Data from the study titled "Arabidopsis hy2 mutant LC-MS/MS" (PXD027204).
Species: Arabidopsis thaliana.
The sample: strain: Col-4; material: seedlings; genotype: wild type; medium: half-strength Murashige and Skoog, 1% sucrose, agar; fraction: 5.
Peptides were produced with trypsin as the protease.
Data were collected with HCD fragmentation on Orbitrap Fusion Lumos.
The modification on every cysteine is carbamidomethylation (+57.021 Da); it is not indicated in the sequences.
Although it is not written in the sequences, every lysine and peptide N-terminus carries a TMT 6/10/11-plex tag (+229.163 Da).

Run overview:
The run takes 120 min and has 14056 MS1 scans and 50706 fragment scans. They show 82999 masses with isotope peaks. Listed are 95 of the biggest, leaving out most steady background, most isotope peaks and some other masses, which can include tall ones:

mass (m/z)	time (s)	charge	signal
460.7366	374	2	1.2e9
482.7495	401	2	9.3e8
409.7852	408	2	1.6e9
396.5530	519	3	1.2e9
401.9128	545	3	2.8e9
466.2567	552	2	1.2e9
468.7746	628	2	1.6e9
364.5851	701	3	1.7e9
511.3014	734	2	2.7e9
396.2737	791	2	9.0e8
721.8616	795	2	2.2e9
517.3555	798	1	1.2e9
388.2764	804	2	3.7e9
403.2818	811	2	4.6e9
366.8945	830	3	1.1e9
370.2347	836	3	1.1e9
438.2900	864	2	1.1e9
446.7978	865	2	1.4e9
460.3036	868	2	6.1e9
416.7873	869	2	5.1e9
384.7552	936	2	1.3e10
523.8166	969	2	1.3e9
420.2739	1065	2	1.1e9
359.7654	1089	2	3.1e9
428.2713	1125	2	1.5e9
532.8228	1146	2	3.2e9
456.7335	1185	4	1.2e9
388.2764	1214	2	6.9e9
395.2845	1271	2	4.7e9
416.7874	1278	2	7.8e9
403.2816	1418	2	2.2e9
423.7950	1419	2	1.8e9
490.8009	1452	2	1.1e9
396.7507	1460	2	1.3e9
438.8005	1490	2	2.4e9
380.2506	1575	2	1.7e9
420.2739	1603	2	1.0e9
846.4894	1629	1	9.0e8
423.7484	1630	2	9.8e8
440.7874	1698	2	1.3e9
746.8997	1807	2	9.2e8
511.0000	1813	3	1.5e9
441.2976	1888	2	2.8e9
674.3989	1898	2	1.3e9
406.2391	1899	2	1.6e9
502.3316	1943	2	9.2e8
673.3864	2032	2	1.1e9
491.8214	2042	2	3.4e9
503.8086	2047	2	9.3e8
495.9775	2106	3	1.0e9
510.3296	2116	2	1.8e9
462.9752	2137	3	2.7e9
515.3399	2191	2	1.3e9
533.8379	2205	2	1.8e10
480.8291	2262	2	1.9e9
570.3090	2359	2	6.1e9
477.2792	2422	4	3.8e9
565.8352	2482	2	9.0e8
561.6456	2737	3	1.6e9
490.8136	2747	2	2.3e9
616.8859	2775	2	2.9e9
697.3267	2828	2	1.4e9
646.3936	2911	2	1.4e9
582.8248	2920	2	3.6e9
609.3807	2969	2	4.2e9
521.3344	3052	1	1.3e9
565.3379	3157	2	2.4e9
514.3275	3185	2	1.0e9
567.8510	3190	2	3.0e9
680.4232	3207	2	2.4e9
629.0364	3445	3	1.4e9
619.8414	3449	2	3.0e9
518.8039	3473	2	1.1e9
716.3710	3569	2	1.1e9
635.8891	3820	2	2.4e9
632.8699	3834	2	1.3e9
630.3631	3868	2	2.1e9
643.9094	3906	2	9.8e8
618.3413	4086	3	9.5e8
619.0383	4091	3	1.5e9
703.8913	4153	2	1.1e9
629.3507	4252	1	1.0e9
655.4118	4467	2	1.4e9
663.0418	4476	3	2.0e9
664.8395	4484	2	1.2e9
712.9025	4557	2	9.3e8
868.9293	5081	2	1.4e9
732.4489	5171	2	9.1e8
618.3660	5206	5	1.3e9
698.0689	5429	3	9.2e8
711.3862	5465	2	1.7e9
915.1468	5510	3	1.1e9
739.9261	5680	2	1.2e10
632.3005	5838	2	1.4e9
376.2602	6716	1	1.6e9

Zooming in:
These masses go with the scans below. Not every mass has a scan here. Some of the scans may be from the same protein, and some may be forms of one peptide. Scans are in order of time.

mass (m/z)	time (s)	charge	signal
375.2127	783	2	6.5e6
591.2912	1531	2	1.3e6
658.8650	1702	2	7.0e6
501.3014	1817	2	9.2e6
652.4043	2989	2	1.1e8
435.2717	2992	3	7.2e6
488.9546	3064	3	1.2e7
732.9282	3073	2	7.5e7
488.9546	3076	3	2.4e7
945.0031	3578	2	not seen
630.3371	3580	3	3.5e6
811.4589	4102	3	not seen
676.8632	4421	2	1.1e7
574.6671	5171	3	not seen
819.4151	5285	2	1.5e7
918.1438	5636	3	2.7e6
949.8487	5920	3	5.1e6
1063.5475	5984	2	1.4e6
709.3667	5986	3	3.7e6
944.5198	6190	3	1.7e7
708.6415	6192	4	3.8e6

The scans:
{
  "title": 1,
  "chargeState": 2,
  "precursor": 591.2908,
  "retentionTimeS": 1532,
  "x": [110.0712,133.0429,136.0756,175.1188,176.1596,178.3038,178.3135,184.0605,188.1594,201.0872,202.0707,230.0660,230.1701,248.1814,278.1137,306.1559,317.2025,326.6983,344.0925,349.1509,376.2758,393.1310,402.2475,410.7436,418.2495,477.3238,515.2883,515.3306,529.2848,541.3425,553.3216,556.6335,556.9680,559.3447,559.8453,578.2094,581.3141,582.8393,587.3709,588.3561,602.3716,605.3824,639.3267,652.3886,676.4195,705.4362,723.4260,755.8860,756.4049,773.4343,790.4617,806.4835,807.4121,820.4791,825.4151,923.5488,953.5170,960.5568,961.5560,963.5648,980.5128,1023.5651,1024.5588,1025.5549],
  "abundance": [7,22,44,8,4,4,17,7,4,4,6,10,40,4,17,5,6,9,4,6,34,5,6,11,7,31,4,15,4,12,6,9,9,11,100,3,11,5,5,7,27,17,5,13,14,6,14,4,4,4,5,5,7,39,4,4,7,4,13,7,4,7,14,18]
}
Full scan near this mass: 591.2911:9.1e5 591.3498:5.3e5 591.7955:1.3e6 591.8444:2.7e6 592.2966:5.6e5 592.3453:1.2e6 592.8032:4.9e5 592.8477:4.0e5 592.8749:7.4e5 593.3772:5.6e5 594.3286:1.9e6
Suggested sequence: no peptide assigned

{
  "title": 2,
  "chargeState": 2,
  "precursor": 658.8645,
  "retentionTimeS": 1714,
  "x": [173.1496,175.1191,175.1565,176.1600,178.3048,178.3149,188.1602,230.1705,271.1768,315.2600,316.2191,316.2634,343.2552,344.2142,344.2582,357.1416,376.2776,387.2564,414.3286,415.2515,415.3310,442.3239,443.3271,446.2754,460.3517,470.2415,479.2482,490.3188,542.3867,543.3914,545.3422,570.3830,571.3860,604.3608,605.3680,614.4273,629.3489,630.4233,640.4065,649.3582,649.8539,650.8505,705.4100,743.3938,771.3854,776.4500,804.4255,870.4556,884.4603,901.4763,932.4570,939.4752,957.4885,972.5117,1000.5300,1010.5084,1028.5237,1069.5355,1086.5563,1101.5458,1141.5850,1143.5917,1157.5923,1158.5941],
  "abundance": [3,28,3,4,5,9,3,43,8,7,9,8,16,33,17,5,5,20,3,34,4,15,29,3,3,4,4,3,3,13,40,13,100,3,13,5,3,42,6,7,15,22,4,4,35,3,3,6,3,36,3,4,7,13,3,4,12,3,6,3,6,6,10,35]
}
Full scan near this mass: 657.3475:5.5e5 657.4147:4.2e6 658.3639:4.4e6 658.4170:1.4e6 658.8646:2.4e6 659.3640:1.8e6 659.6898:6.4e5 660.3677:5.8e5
Suggested sequence: no confident match
Part of the spectrum fits: NAPGSDVSAIR, charge 2, m/z 658.36; its peaks: 175.1191: y1; 415.2515: b2; 446.2754: y4; 545.3422: y5; 771.3854: b6; 804.4255: y8; 870.4556: b7; 901.4763: y9; 957.4885: b8; 972.5117: y10; 1028.5237: b9

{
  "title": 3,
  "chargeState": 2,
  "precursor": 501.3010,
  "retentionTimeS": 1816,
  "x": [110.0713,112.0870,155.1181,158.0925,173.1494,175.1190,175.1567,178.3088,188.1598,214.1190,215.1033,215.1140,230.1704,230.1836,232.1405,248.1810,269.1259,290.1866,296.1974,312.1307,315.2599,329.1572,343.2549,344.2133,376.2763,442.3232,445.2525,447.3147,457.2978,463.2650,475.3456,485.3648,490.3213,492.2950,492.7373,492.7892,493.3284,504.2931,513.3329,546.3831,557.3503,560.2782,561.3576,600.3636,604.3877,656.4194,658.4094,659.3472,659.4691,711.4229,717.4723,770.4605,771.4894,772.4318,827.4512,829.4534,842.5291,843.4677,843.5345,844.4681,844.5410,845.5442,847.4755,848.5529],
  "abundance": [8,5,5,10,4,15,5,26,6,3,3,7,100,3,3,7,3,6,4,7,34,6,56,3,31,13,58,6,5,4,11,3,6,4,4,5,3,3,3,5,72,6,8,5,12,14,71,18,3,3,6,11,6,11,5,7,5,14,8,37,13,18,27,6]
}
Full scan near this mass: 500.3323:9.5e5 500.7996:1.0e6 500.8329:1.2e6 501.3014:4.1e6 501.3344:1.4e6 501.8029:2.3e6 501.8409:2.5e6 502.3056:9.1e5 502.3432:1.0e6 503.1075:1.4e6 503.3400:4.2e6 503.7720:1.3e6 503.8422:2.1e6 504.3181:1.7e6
Suggested sequence: IVDVNGR
Reliability: confident
Fragment assignments: 112.0870: R-NH3 immonium; 158.0925: y1-NH3; 175.1190: y1; 215.1140: y2-NH3; 230.1704: cleaved tag; 232.1405: y2; 315.2599: a1; 329.1572: y3-NH3; 343.2549: b1; 442.3232: b2; 445.2525: y4; 492.2950: p-H2O++; 492.7892: p-NH3++; 557.3503: b3; 560.2782: y5; 656.4194: b4; 659.3472: y6; 770.4605: b5

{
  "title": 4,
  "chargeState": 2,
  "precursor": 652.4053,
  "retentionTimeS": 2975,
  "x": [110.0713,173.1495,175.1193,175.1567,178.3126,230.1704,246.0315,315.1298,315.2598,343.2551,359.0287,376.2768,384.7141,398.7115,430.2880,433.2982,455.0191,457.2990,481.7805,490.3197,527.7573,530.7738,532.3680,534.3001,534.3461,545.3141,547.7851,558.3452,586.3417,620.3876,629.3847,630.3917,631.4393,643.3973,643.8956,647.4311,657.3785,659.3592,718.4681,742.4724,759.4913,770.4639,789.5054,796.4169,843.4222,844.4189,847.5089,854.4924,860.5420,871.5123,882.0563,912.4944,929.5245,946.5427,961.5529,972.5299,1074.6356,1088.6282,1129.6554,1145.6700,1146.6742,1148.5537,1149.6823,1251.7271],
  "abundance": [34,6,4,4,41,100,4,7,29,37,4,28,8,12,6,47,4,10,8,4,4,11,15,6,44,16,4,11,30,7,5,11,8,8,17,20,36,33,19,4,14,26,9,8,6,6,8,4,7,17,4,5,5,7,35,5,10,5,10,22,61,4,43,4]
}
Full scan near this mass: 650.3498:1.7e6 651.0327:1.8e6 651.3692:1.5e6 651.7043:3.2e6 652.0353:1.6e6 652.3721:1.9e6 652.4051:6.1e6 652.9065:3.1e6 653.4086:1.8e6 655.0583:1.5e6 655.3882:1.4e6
Suggested sequence: INEAITGK
Reliability: confident
Fragment assignments: 230.1704: cleaved tag; 315.1298: internal-NEA; 315.2598: a1; 343.2551: b1; 376.2768: y1; 433.2982: y2; 457.2990: b2; 534.3461: y3; 558.3452: a3; 586.3417: b3; 629.3847: a4; 643.3973: p-H2O++; 643.8956: p-NH3++; 647.4311: y4; 657.3785: b4; 718.4681: y5; 742.4724: a5; 770.4639: b5; 847.5089: y6; 854.4924: b6-NH3; 871.5123: b6; 961.5529: y7

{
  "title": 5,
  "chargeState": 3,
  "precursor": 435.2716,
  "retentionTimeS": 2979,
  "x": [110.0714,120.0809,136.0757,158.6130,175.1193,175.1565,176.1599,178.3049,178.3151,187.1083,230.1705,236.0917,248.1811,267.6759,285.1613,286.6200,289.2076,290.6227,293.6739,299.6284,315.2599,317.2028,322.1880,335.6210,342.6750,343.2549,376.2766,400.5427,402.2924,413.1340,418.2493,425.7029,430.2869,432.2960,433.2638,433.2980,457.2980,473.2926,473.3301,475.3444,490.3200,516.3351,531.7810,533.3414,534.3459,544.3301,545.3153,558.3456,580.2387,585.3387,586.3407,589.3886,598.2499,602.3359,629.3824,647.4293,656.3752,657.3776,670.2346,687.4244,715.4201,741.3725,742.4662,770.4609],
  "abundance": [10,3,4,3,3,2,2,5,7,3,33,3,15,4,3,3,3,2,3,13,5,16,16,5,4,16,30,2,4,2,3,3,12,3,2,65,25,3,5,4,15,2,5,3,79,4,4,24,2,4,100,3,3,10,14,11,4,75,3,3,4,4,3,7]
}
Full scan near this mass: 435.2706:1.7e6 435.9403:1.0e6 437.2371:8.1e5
Same neutral mass as scan 4, at another charge and at about the same time. Shared peaks include scan 4's b2, b3, b4, b5, y1, y2, y3 and y4.
Suggested sequence: INEAITGK
Reliability: confident
Fragment assignments: 230.1705: cleaved tag; 267.6759: y3++; 315.2599: a1; 343.2549: b1; 376.2766: y1; 433.2980: y2; 457.2980: b2; 516.3351: y3-H2O; 534.3459: y3; 558.3456: a3; 586.3407: b3; 629.3824: a4; 647.4293: y4; 657.3776: b4; 742.4662: a5; 770.4609: b5

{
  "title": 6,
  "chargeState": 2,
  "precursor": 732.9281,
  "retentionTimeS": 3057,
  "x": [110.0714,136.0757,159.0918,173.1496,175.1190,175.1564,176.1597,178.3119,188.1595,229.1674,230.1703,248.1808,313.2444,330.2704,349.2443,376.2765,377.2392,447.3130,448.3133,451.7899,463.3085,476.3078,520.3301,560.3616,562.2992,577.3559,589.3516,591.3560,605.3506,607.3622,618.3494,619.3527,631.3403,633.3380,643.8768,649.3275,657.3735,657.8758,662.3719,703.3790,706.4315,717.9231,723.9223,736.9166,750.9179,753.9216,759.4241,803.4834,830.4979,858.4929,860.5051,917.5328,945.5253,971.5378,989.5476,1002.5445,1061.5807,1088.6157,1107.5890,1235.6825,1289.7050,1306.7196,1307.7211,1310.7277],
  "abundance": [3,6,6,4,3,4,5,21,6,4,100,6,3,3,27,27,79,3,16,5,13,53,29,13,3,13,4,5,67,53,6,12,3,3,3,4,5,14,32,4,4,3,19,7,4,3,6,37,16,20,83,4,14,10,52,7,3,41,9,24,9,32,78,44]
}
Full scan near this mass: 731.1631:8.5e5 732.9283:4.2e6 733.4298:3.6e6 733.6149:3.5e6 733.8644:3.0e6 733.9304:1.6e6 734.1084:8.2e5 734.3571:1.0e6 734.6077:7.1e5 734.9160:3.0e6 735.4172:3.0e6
Suggested sequence: FVEGPVSGSK
Reliability: confident
Fragment assignments: 230.1703: cleaved tag; 349.2443: a1; 376.2765: y1; 377.2392: b1; 448.3133: a2; 463.3085: y2; 476.3078: b2; 520.3301: y3; 577.3559: a3; 589.3516: y4-H2O; 605.3506: b3; 607.3622: y4; 662.3719: b4; 706.4315: y5; 723.9223: p-H2O++; 759.4241: b5; 803.4834: y6; 830.4979: a6; 858.4929: b6; 860.5051: y7; 917.5328: a7; 945.5253: b7; 971.5378: y8-H2O; 989.5476: y8; 1002.5445: b8; 1088.6157: y9

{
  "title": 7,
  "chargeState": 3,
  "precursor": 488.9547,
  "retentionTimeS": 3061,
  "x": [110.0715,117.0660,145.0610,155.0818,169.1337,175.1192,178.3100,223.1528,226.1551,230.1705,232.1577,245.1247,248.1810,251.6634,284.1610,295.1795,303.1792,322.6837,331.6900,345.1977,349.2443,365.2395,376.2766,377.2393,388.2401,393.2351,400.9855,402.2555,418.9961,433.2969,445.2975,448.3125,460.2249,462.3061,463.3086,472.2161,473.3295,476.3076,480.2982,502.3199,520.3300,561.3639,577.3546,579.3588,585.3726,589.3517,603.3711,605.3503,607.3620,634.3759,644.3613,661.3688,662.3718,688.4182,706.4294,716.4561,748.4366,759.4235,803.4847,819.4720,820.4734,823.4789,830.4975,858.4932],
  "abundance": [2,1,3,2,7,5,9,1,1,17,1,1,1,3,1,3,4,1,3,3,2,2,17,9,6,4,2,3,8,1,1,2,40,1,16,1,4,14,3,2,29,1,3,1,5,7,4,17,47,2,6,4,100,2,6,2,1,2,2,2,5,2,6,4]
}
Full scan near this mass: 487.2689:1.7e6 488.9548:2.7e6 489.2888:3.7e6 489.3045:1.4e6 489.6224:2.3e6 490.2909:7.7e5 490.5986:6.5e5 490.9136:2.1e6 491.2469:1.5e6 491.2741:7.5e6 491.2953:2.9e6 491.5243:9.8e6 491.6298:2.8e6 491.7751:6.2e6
The same neutral mass as scan 6, in a different charge state and at about the same time. The peaks in common include scan 6's b5, b6, y1, y2, y3, y4, y5 and y6.
Suggested sequence: FVEGPVSGSK
Reliability: confident
Fragment assignments: 117.0660: internal-SG-CO; 145.0610: internal-SG; 155.0818: internal-GP; 223.1528: y2-H2O++; 230.1705: cleaved tag; 232.1577: y2++; 251.6634: y3-H2O++; 284.1610: internal-PVS; 295.1795: y4-H2O++; 349.2443: a1; 376.2766: y1; 377.2393: b1; 445.2975: y2-H2O; 448.3125: a2; 463.3086: y2; 476.3076: b2; 502.3199: y3-H2O; 520.3300: y3; 577.3546: a3; 589.3517: y4-H2O; 605.3503: b3; 607.3620: y4; 634.3759: a4; 644.3613: b4-H2O; 662.3718: b4; 688.4182: y5-H2O; 706.4294: y5; 759.4235: b5; 803.4847: y6; 830.4975: a6; 858.4932: b6

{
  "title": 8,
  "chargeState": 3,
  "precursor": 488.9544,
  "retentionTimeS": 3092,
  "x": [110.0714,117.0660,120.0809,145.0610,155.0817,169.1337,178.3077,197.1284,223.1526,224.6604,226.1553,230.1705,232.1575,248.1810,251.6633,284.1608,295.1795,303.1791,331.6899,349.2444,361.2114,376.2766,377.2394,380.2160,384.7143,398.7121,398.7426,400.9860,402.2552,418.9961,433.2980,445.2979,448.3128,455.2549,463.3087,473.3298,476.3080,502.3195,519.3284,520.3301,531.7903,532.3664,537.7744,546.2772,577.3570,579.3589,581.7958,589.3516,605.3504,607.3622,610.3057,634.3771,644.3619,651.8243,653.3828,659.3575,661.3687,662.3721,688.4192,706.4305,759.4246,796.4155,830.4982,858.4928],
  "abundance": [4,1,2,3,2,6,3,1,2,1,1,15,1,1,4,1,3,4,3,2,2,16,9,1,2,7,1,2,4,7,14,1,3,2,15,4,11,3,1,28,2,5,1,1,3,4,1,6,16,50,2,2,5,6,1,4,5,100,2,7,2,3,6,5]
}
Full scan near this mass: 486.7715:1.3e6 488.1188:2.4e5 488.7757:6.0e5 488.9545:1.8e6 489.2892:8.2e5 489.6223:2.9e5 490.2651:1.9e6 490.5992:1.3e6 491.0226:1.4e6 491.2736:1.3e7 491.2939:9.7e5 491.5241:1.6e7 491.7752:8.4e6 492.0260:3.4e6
Same neutral mass as scan 6, in a different charge state. Recurring here: scan 6's b4, b5, b6, y1, y2, y3, y4 and y5.
Suggested sequence: FVEGPVSGSK
Reliability: confident
Fragment assignments: 117.0660: internal-SG-CO; 120.0809: F immonium; 145.0610: internal-SG; 155.0817: internal-GP; 169.1337: internal-PV-CO; 197.1284: internal-PV; 223.1526: y2-H2O++; 230.1705: cleaved tag; 232.1575: y2++; 251.6633: y3-H2O++; 284.1608: internal-PVS; 295.1795: y4-H2O++; 349.2444: a1; 376.2766: y1; 377.2394: b1; 445.2979: y2-H2O; 448.3128: a2; 463.3087: y2; 476.3080: b2; 502.3195: y3-H2O; 520.3301: y3; 577.3570: a3; 589.3516: y4-H2O; 605.3504: b3; 607.3622: y4; 634.3771: a4; 644.3619: b4-H2O; 662.3721: b4; 688.4192: y5-H2O; 706.4305: y5; 759.4246: b5; 830.4982: a6; 858.4928: b6

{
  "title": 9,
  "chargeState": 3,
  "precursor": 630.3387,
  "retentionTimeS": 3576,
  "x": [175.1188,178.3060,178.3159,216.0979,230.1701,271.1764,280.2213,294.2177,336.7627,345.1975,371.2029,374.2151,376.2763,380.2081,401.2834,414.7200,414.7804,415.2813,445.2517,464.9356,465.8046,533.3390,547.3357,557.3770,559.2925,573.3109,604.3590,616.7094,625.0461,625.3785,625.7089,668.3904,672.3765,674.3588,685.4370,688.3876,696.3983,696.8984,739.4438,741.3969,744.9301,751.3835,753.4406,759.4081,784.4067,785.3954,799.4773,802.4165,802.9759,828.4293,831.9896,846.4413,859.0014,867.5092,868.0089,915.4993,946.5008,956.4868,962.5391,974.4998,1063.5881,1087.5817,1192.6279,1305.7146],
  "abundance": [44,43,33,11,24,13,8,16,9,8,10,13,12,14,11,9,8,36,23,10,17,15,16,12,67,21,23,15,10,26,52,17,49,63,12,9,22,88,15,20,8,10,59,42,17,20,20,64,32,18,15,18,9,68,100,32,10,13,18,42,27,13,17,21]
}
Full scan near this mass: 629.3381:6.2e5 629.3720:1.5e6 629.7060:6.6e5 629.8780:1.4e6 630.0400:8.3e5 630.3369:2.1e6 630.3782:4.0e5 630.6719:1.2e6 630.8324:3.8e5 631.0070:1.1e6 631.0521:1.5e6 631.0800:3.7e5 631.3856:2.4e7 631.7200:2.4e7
Suggested sequence: VDDLSSQLQTQAAQR
Reliability: confident
Fragment assignments: 175.1188: y1; 230.1701: cleaved tag; 374.2151: y3; 445.2517: y4; 559.2925: b3; 573.3109: y5; 672.3765: b4; 674.3588: y6; 741.3969: b5-H2O; 759.4081: b5; 784.4067: y7-H2O; 785.3954: y7-NH3; 802.4165: y7; 828.4293: b6-H2O; 846.4413: b6; 915.4993: y8; 946.5008: a7; 956.4868: b7-H2O; 974.4998: b7; 1087.5817: b8

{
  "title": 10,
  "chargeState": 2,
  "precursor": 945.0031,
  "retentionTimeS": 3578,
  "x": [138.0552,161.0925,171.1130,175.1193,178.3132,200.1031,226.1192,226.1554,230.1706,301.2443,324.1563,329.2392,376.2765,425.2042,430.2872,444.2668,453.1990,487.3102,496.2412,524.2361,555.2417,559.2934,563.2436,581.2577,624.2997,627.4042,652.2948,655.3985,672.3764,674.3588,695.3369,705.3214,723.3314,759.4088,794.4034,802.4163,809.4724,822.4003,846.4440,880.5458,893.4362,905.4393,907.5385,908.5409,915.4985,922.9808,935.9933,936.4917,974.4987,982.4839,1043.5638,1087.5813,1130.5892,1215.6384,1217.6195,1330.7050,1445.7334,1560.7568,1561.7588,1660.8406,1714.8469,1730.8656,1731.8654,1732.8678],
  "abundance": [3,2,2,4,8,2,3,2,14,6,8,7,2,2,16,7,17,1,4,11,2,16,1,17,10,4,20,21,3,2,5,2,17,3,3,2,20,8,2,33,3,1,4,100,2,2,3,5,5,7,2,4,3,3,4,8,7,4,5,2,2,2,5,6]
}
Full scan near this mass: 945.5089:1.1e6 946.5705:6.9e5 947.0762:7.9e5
Same neutral mass as scan 9, in a different charge state and at about the same time. Shared peaks include that scan's b5, b6, b7, b8, y1, y6, y7 and y8.
Suggested sequence: VDDLSSQLQTQAAQR
Reliability: confident
Fragment assignments: 175.1193: y1; 230.1706: cleaved tag; 301.2443: a1; 329.2392: b1; 444.2668: b2; 559.2934: b3; 672.3764: b4; 674.3588: y6; 759.4088: b5; 802.4163: y7; 846.4440: b6; 915.4985: y8; 935.9933: p-H2O++; 936.4917: p-NH3++; 974.4987: b7; 1043.5638: y9; 1087.5813: b8; 1130.5892: y10; 1215.6384: b9; 1217.6195: y11; 1330.7050: y12; 1445.7334: y13; 1560.7568: y14; 1561.7588: y14 isotope

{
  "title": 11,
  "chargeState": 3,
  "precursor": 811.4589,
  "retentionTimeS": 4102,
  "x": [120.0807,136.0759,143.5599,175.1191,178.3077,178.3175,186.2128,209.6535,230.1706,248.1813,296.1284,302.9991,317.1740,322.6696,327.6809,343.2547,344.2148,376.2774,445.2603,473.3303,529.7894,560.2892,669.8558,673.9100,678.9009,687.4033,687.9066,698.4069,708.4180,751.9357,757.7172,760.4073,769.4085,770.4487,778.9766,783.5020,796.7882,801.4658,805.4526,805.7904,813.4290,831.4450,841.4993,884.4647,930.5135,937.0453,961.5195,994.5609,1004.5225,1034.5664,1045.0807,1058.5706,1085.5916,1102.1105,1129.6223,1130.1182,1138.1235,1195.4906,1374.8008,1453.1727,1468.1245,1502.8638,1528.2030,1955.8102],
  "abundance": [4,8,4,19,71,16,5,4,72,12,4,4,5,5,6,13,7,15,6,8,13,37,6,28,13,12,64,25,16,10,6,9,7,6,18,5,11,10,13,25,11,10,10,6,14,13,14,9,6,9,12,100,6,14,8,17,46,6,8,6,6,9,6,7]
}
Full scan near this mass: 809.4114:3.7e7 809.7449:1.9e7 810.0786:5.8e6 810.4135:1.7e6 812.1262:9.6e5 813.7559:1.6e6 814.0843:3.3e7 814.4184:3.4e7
Suggested sequence: NTDISAVSKPPLTMSSVAR
Reliability: confident
Fragment assignments: 175.1191: y1; 230.1706: cleaved tag; 344.2148: b1; 445.2603: b2; 529.7894: y10++; 560.2892: b3; 678.9009: b9-H2O++; 687.9066: b9++; 708.4180: y11++; 751.9357: y12++; 760.4073: b5; 801.4658: y13++; 805.4526: p-H2O+++; 805.7904: p-NH3+++; 813.4290: b6-H2O; 831.4450: b6; 841.4993: b12++; 930.5135: b7; 937.0453: y16++; 961.5195: y9; 994.5609: y17++; 1045.0807: y18++; 1058.5706: y10; 1085.5916: b17-NH3++; 1129.6223: b18++; 1130.1182: b18++ isotope; 1374.8008: b9; 1502.8638: y12

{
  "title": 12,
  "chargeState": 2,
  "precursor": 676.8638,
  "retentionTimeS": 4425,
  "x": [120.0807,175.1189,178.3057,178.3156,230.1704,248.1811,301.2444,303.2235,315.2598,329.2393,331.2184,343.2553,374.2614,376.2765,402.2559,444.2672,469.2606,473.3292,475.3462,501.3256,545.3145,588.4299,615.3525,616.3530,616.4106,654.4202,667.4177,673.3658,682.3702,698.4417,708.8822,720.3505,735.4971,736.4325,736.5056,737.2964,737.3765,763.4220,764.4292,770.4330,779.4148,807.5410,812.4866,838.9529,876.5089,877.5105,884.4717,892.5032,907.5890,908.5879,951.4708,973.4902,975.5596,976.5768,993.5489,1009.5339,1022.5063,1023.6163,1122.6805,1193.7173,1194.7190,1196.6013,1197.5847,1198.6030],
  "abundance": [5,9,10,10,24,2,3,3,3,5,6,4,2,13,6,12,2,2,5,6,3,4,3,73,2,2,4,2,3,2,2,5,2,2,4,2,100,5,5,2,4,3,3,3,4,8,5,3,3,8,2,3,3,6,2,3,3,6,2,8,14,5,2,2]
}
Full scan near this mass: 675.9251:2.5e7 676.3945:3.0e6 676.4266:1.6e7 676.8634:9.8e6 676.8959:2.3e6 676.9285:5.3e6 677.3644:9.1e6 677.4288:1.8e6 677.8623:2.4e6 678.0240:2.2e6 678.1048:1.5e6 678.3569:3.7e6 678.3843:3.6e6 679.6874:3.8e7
Suggested sequence: TAVDPGNFFR
Reliability: confident
Fragment assignments: 120.0807: F immonium; 175.1189: y1; 230.1704: cleaved tag; 303.2235: a1; 331.2184: b1; 374.2614: a2; 402.2559: b2; 469.2606: y3; 473.3292: a3; 501.3256: b3; 616.3530: b4; 720.3505: y6-NH3; 737.3765: y6; 770.4330: b6; 884.4717: b7; 951.4708: y8; 1022.5063: y9
Probably co-isolated: VDTAFIVK, charge 2, m/z 675.93; its peaks: 376.2765: y1; 444.2672: b2; 475.3462: y2; 545.3145: b3; 588.4299: y3; 735.4971: y4; 763.4220: b5; 876.5089: b6; 907.5890: y6

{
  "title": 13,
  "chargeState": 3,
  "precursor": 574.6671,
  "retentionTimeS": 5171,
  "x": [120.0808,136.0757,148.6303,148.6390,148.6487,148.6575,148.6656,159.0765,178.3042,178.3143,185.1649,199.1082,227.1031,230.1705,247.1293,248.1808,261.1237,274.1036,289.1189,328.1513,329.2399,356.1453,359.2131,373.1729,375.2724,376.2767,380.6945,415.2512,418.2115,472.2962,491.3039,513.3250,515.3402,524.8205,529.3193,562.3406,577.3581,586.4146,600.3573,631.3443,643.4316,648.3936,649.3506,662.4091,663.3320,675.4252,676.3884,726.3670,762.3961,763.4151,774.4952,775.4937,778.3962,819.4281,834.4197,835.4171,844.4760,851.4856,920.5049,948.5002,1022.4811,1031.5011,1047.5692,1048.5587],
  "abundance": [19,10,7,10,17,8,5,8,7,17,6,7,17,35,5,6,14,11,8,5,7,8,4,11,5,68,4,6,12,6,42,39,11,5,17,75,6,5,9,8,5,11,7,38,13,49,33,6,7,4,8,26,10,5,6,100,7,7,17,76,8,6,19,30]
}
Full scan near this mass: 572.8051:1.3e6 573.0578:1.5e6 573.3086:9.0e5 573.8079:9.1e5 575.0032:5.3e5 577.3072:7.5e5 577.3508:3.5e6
Suggested sequence: NAFSEGLVLADK
Reliability: confident
Fragment assignments: 120.0808: F immonium; 230.1705: cleaved tag; 274.1036: internal-SEG; 376.2767: y1; 415.2512: b2; 491.3039: y2; 562.3406: y3; 631.3443: b4-H2O; 649.3506: b4; 675.4252: y4; 774.4952: y5; 778.3962: b5; 835.4171: b6; 920.5049: a7; 948.5002: b7; 1047.5692: b8

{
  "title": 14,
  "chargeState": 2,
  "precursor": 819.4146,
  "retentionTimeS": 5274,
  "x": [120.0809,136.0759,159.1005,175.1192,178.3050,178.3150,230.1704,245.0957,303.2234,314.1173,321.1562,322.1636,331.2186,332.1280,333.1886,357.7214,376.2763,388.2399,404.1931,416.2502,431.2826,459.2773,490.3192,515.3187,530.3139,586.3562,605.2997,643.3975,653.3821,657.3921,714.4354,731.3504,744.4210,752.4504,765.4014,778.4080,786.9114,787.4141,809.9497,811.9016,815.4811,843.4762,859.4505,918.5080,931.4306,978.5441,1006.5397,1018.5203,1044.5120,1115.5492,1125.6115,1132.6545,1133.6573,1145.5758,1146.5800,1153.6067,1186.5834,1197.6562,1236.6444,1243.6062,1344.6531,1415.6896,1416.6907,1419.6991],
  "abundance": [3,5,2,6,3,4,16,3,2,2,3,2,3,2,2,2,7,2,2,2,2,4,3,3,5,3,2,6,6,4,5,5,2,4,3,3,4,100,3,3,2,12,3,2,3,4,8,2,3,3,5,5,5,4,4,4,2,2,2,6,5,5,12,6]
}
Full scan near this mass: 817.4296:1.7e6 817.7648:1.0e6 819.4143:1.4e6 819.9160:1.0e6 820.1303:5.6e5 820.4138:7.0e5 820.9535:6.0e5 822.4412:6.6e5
Suggested sequence: none found

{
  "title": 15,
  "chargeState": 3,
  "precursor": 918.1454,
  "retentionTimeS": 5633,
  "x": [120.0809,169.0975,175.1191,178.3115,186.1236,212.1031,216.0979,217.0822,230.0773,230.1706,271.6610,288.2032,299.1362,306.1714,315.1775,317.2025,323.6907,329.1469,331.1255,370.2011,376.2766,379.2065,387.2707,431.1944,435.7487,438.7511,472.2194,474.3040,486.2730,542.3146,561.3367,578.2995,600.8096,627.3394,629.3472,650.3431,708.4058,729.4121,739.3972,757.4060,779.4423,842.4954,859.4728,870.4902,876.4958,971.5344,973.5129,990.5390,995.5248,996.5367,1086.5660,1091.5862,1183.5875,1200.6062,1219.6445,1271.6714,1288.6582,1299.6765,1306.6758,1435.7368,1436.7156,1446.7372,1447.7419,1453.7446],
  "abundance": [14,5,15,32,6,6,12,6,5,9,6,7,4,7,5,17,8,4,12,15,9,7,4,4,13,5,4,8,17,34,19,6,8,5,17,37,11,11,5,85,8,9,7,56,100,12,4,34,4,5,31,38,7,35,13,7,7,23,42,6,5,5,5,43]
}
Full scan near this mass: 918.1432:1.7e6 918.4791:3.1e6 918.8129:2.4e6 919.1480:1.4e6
Suggested sequence: SPQSQITDNVFSQTNPAFSSVLR
Reliability: confident
Fragment assignments: 120.0809: F immonium; 169.0975: internal-PA; 175.1191: y1; 212.1031: internal-NP; 216.0979: internal-QS; 217.0822: internal-TD; 230.0773: internal-DN; 230.1706: cleaved tag; 288.2032: y2; 317.2025: b1; 329.1469: internal-DNV; 331.1255: internal-TDN; 387.2707: y3; 438.7511: y8++; 474.3040: y4; 542.3146: b3; 561.3367: y5; 629.3472: b4; 708.4058: y6; 729.4121: a5; 739.3972: b5-H2O; 757.4060: b5; 779.4423: y7; 842.4954: a6; 859.4728: y8-NH3; 870.4902: b6; 876.4958: y8; 971.5344: b7; 973.5129: y9-NH3; 990.5390: y9; 1086.5660: b8; 1091.5862: y10; 1183.5875: b9-NH3; 1200.6062: b9; 1219.6445: y11; 1288.6582: y12-H2O; 1299.6765: b10; 1306.6758: y12; 1435.7368: y13-H2O; 1436.7156: y13-NH3; 1446.7372: b11; 1447.7419: b11 isotope; 1453.7446: y13

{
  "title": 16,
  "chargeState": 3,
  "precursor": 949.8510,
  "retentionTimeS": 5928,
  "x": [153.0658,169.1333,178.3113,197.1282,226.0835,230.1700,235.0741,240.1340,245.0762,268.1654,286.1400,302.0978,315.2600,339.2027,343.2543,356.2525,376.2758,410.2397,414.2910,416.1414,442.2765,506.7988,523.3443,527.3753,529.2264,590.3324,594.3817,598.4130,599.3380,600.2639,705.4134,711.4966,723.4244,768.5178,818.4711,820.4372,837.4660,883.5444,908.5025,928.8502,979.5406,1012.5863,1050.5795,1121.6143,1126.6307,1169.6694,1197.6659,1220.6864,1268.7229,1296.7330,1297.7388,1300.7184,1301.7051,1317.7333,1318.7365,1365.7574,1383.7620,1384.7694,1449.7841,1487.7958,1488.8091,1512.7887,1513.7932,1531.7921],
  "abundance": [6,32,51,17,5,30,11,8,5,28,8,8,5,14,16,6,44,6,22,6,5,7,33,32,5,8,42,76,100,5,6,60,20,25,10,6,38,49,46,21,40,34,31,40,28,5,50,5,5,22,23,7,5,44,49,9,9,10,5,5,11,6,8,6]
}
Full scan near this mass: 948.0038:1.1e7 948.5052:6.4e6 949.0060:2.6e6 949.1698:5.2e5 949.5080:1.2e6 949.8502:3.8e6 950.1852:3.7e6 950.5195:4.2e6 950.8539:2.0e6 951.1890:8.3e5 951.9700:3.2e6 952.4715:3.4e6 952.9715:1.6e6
Suggested sequence: LALALGDENAVSM(ox)PVAAAANEAFK
Reliability: confident
Fragment assignments: 169.1333: internal-PV-CO; 197.1282: internal-PV; 230.1700: cleaved tag; 235.0741: internal-SM(ox); 245.0762: internal-DE; 268.1654: internal-PVA; 286.1400: internal-LGD; 302.0978: internal-GDE; 315.2600: a1; 339.2027: internal-PVAA; 343.2543: b1; 376.2758: y1; 410.2397: internal-PVAAA; 414.2910: b2; 416.1414: internal-GDEN; 523.3443: y2; 527.3753: b3; 594.3817: y3; 598.4130: b4; 705.4134: y4-H2O; 711.4966: b5; 723.4244: y4; 768.5178: b6; 820.4372: y5-NH3; 837.4660: y5; 883.5444: b7; 908.5025: y6; 979.5406: y7; 1012.5863: b8; 1050.5795: y8; 1121.6143: y9; 1126.6307: b9; 1169.6694: a10; 1197.6659: b10; 1220.6864: y10; 1296.7330: b11; 1297.7388: b11 isotope; 1300.7184: y11-NH3; 1317.7333: y11; 1318.7365: y11 isotope; 1365.7574: b12-H2O; 1383.7620: b12; 1384.7694: b12 isotope; 1487.7958: y13-CH4SO; 1512.7887: b13-H2O; 1513.7932: b13-H2O isotope

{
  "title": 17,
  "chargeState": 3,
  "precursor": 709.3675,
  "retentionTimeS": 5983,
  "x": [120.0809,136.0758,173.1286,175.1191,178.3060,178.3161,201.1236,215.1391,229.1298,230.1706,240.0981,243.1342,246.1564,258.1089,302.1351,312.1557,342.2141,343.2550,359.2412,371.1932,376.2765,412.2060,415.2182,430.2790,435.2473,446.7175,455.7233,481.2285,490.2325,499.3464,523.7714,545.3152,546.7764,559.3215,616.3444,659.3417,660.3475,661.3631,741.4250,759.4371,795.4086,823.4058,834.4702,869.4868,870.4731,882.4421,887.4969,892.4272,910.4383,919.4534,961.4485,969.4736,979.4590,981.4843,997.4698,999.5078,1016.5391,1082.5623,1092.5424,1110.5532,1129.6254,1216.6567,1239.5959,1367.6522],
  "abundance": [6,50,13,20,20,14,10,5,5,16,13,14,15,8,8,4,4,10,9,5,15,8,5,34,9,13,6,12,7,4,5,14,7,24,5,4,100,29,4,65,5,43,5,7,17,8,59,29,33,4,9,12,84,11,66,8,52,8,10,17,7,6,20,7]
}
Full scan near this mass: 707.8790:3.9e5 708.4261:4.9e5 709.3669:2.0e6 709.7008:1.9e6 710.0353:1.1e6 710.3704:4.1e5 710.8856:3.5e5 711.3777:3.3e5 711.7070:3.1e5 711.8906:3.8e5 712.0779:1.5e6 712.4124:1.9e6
Suggested sequence: ISDDYSSLEQVTEALAR
Reliability: confident
Fragment assignments: 136.0758: Y immonium; 173.1286: internal-SL-CO; 175.1191: y1; 201.1236: internal-SL; 215.1391: internal-LE-CO; 229.1298: y2-NH3; 230.1706: cleaved tag; 240.0981: internal-EQ-H2O; 243.1342: internal-LE; 246.1564: y2; 258.1089: internal-EQ; 302.1351: internal-TEA; 342.2141: y3-NH3; 343.2550: b1; 359.2412: y3; 371.1932: internal-LEQ; 415.2182: internal-TEAL; 435.2473: y8-H2O++; 545.3152: b3; 559.3215: y5; 660.3475: b4; 741.4250: y7-H2O; 759.4371: y7; 795.4086: a5; 823.4058: b5; 869.4868: y8-H2O; 870.4731: y8-NH3; 882.4421: a6; 887.4969: y8; 892.4272: y16++; 910.4383: b6; 969.4736: a7; 979.4590: b7-H2O; 997.4698: b7; 999.5078: y9-NH3; 1016.5391: y9; 1082.5623: a8; 1092.5424: b8-H2O; 1110.5532: b8; 1129.6254: y10; 1216.6567: y11; 1239.5959: b9; 1367.6522: b10

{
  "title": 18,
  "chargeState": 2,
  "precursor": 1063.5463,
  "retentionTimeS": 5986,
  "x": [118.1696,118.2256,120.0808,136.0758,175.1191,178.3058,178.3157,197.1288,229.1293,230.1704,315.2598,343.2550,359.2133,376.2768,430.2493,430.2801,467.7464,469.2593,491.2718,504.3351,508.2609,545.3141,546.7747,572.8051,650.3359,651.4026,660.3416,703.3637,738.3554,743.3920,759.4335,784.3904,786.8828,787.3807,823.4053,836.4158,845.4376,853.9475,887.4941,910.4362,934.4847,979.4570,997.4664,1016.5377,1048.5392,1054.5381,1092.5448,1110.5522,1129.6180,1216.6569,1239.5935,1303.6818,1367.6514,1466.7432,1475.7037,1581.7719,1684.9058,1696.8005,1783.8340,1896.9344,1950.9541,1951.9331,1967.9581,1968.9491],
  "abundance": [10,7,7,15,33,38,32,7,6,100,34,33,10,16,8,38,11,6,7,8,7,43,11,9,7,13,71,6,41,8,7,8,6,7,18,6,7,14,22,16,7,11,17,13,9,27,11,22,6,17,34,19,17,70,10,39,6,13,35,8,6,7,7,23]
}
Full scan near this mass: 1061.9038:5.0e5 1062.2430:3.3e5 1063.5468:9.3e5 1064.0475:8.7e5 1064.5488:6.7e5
Same neutral mass as scan 17, in a different charge state and at about the same time. Recurring here: scan 17's b9, b10, y1, y7, y8, y9, y10 and y11.
Suggested sequence: ISDDYSSLEQVTEALAR
Reliability: confident
Fragment assignments: 136.0758: Y immonium; 175.1191: y1; 229.1293: y2-NH3; 230.1704: cleaved tag; 315.2598: a1; 343.2550: b1; 430.2801: b2; 545.3141: b3; 660.3416: b4; 759.4335: y7; 823.4053: b5; 887.4941: y8; 910.4362: b6; 979.4570: b7-H2O; 997.4664: b7; 1016.5377: y9; 1054.5381: p-H2O++; 1092.5448: b8-H2O; 1110.5522: b8; 1129.6180: y10; 1216.6569: y11; 1239.5935: b9; 1303.6818: y12; 1367.6514: b10; 1581.7719: y14; 1696.8005: b13; 1783.8340: y16

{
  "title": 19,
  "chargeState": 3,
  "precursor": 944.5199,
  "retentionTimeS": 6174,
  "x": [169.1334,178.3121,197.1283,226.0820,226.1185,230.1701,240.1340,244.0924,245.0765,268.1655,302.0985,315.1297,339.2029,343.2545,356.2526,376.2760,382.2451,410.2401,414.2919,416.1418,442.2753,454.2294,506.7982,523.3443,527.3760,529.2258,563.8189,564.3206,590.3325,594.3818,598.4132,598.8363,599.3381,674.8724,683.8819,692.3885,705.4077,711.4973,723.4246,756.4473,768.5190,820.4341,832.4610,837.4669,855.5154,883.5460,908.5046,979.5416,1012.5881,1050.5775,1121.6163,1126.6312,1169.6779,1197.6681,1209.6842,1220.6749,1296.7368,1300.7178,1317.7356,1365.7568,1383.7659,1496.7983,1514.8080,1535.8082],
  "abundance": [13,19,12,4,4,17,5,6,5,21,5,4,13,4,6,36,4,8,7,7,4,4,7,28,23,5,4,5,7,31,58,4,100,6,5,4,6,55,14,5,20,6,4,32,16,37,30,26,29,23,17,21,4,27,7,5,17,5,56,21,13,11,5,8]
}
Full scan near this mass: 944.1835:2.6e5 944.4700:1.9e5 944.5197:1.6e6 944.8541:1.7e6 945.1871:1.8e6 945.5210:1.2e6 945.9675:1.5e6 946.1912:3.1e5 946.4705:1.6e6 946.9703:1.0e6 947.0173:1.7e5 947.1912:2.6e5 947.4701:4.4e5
Against scan 16, this peptide measures about 15.99 Da lighter. Recurring here: that scan's y4, y5, y6, y7, y8, y9, y10 and y11.
Suggested sequence: LALALGDENAVSMPVAAAANEAFK
Reliability: confident
Fragment assignments: 169.1334: internal-PV-CO; 197.1283: internal-PV; 226.0820: internal-EN-H2O; 230.1701: cleaved tag; 244.0924: internal-EN; 245.0765: internal-DE; 268.1655: internal-PVA; 302.0985: internal-GDE; 315.1297: internal-ENA; 339.2029: internal-PVAA; 343.2545: b1; 376.2760: y1; 410.2401: internal-PVAAA; 414.2919: b2; 416.1418: internal-GDEN; 523.3443: y2; 527.3760: b3; 594.3818: y3; 598.4132: b4; 705.4077: y4-H2O; 711.4973: b5; 723.4246: y4; 768.5190: b6; 820.4341: y5-NH3; 837.4669: y5; 883.5460: b7; 908.5046: y6; 979.5416: y7; 1012.5881: b8; 1050.5775: y8; 1121.6163: y9; 1126.6312: b9; 1169.6779: a10; 1197.6681: b10; 1220.6749: y10; 1296.7368: b11; 1300.7178: y11-NH3; 1317.7356: y11; 1365.7568: b12-H2O; 1383.7659: b12; 1496.7983: b13-H2O; 1514.8080: b13; 1535.8082: y13

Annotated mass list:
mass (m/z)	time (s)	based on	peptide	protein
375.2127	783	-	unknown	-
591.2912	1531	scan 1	unknown	-
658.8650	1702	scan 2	unknown	-
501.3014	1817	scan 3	IVDVNGR	At4g20830 (or a close relative)
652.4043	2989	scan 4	INEAITGK	GLYR1
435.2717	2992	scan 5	INEAITGK	GLYR1
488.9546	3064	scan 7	FVEGPVSGSK	GLYR1
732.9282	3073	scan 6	FVEGPVSGSK	GLYR1
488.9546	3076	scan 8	FVEGPVSGSK	GLYR1
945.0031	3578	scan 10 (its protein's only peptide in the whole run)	VDDLSSQLQTQAAQR	At1g33040 (rests on one peptide)
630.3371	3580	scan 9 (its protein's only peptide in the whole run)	VDDLSSQLQTQAAQR	At1g33040 (rests on one peptide)
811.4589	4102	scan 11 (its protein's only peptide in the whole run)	NTDISAVSKPPLTMSSVAR	PVA41 (rests on one peptide)
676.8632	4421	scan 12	TAVDPGNFFR	At4g20830
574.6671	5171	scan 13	NAFSEGLVLADK	GLYR1
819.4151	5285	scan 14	unknown	-
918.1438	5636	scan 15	SPQSQITDNVFSQTNPAFSSVLR	At4g20830
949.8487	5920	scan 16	LALALGDENAVSM(ox)PVAAAANEAFK	GLYR1
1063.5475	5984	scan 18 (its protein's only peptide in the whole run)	ISDDYSSLEQVTEALAR	RGLG2 (rests on one peptide)
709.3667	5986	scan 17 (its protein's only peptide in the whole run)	ISDDYSSLEQVTEALAR	RGLG2 (rests on one peptide)
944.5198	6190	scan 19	LALALGDENAVSMPVAAAANEAFK	GLYR1
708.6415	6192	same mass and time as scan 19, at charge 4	LALALGDENAVSMPVAAAANEAFK	GLYR1

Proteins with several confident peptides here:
- Scans 3, 12 and 15: 3 peptides of Berberine bridge enzyme-like 19 (At4g20830, Q9SVG4). These scans cover residues 49-71, 215-221 and 519-528 of its 570 residues. 1 of the peptides could also come from a close relative.
- Scans 4, 5, 6, 7, 8, 13, 16 and 19: 4 peptides of Glyoxylate/succinic semialdehyde reductase 1 (GLYR1, Q9LSV0). These scans cover residues 104-111, 115-124, 182-193 and 242-265 of its 289 residues.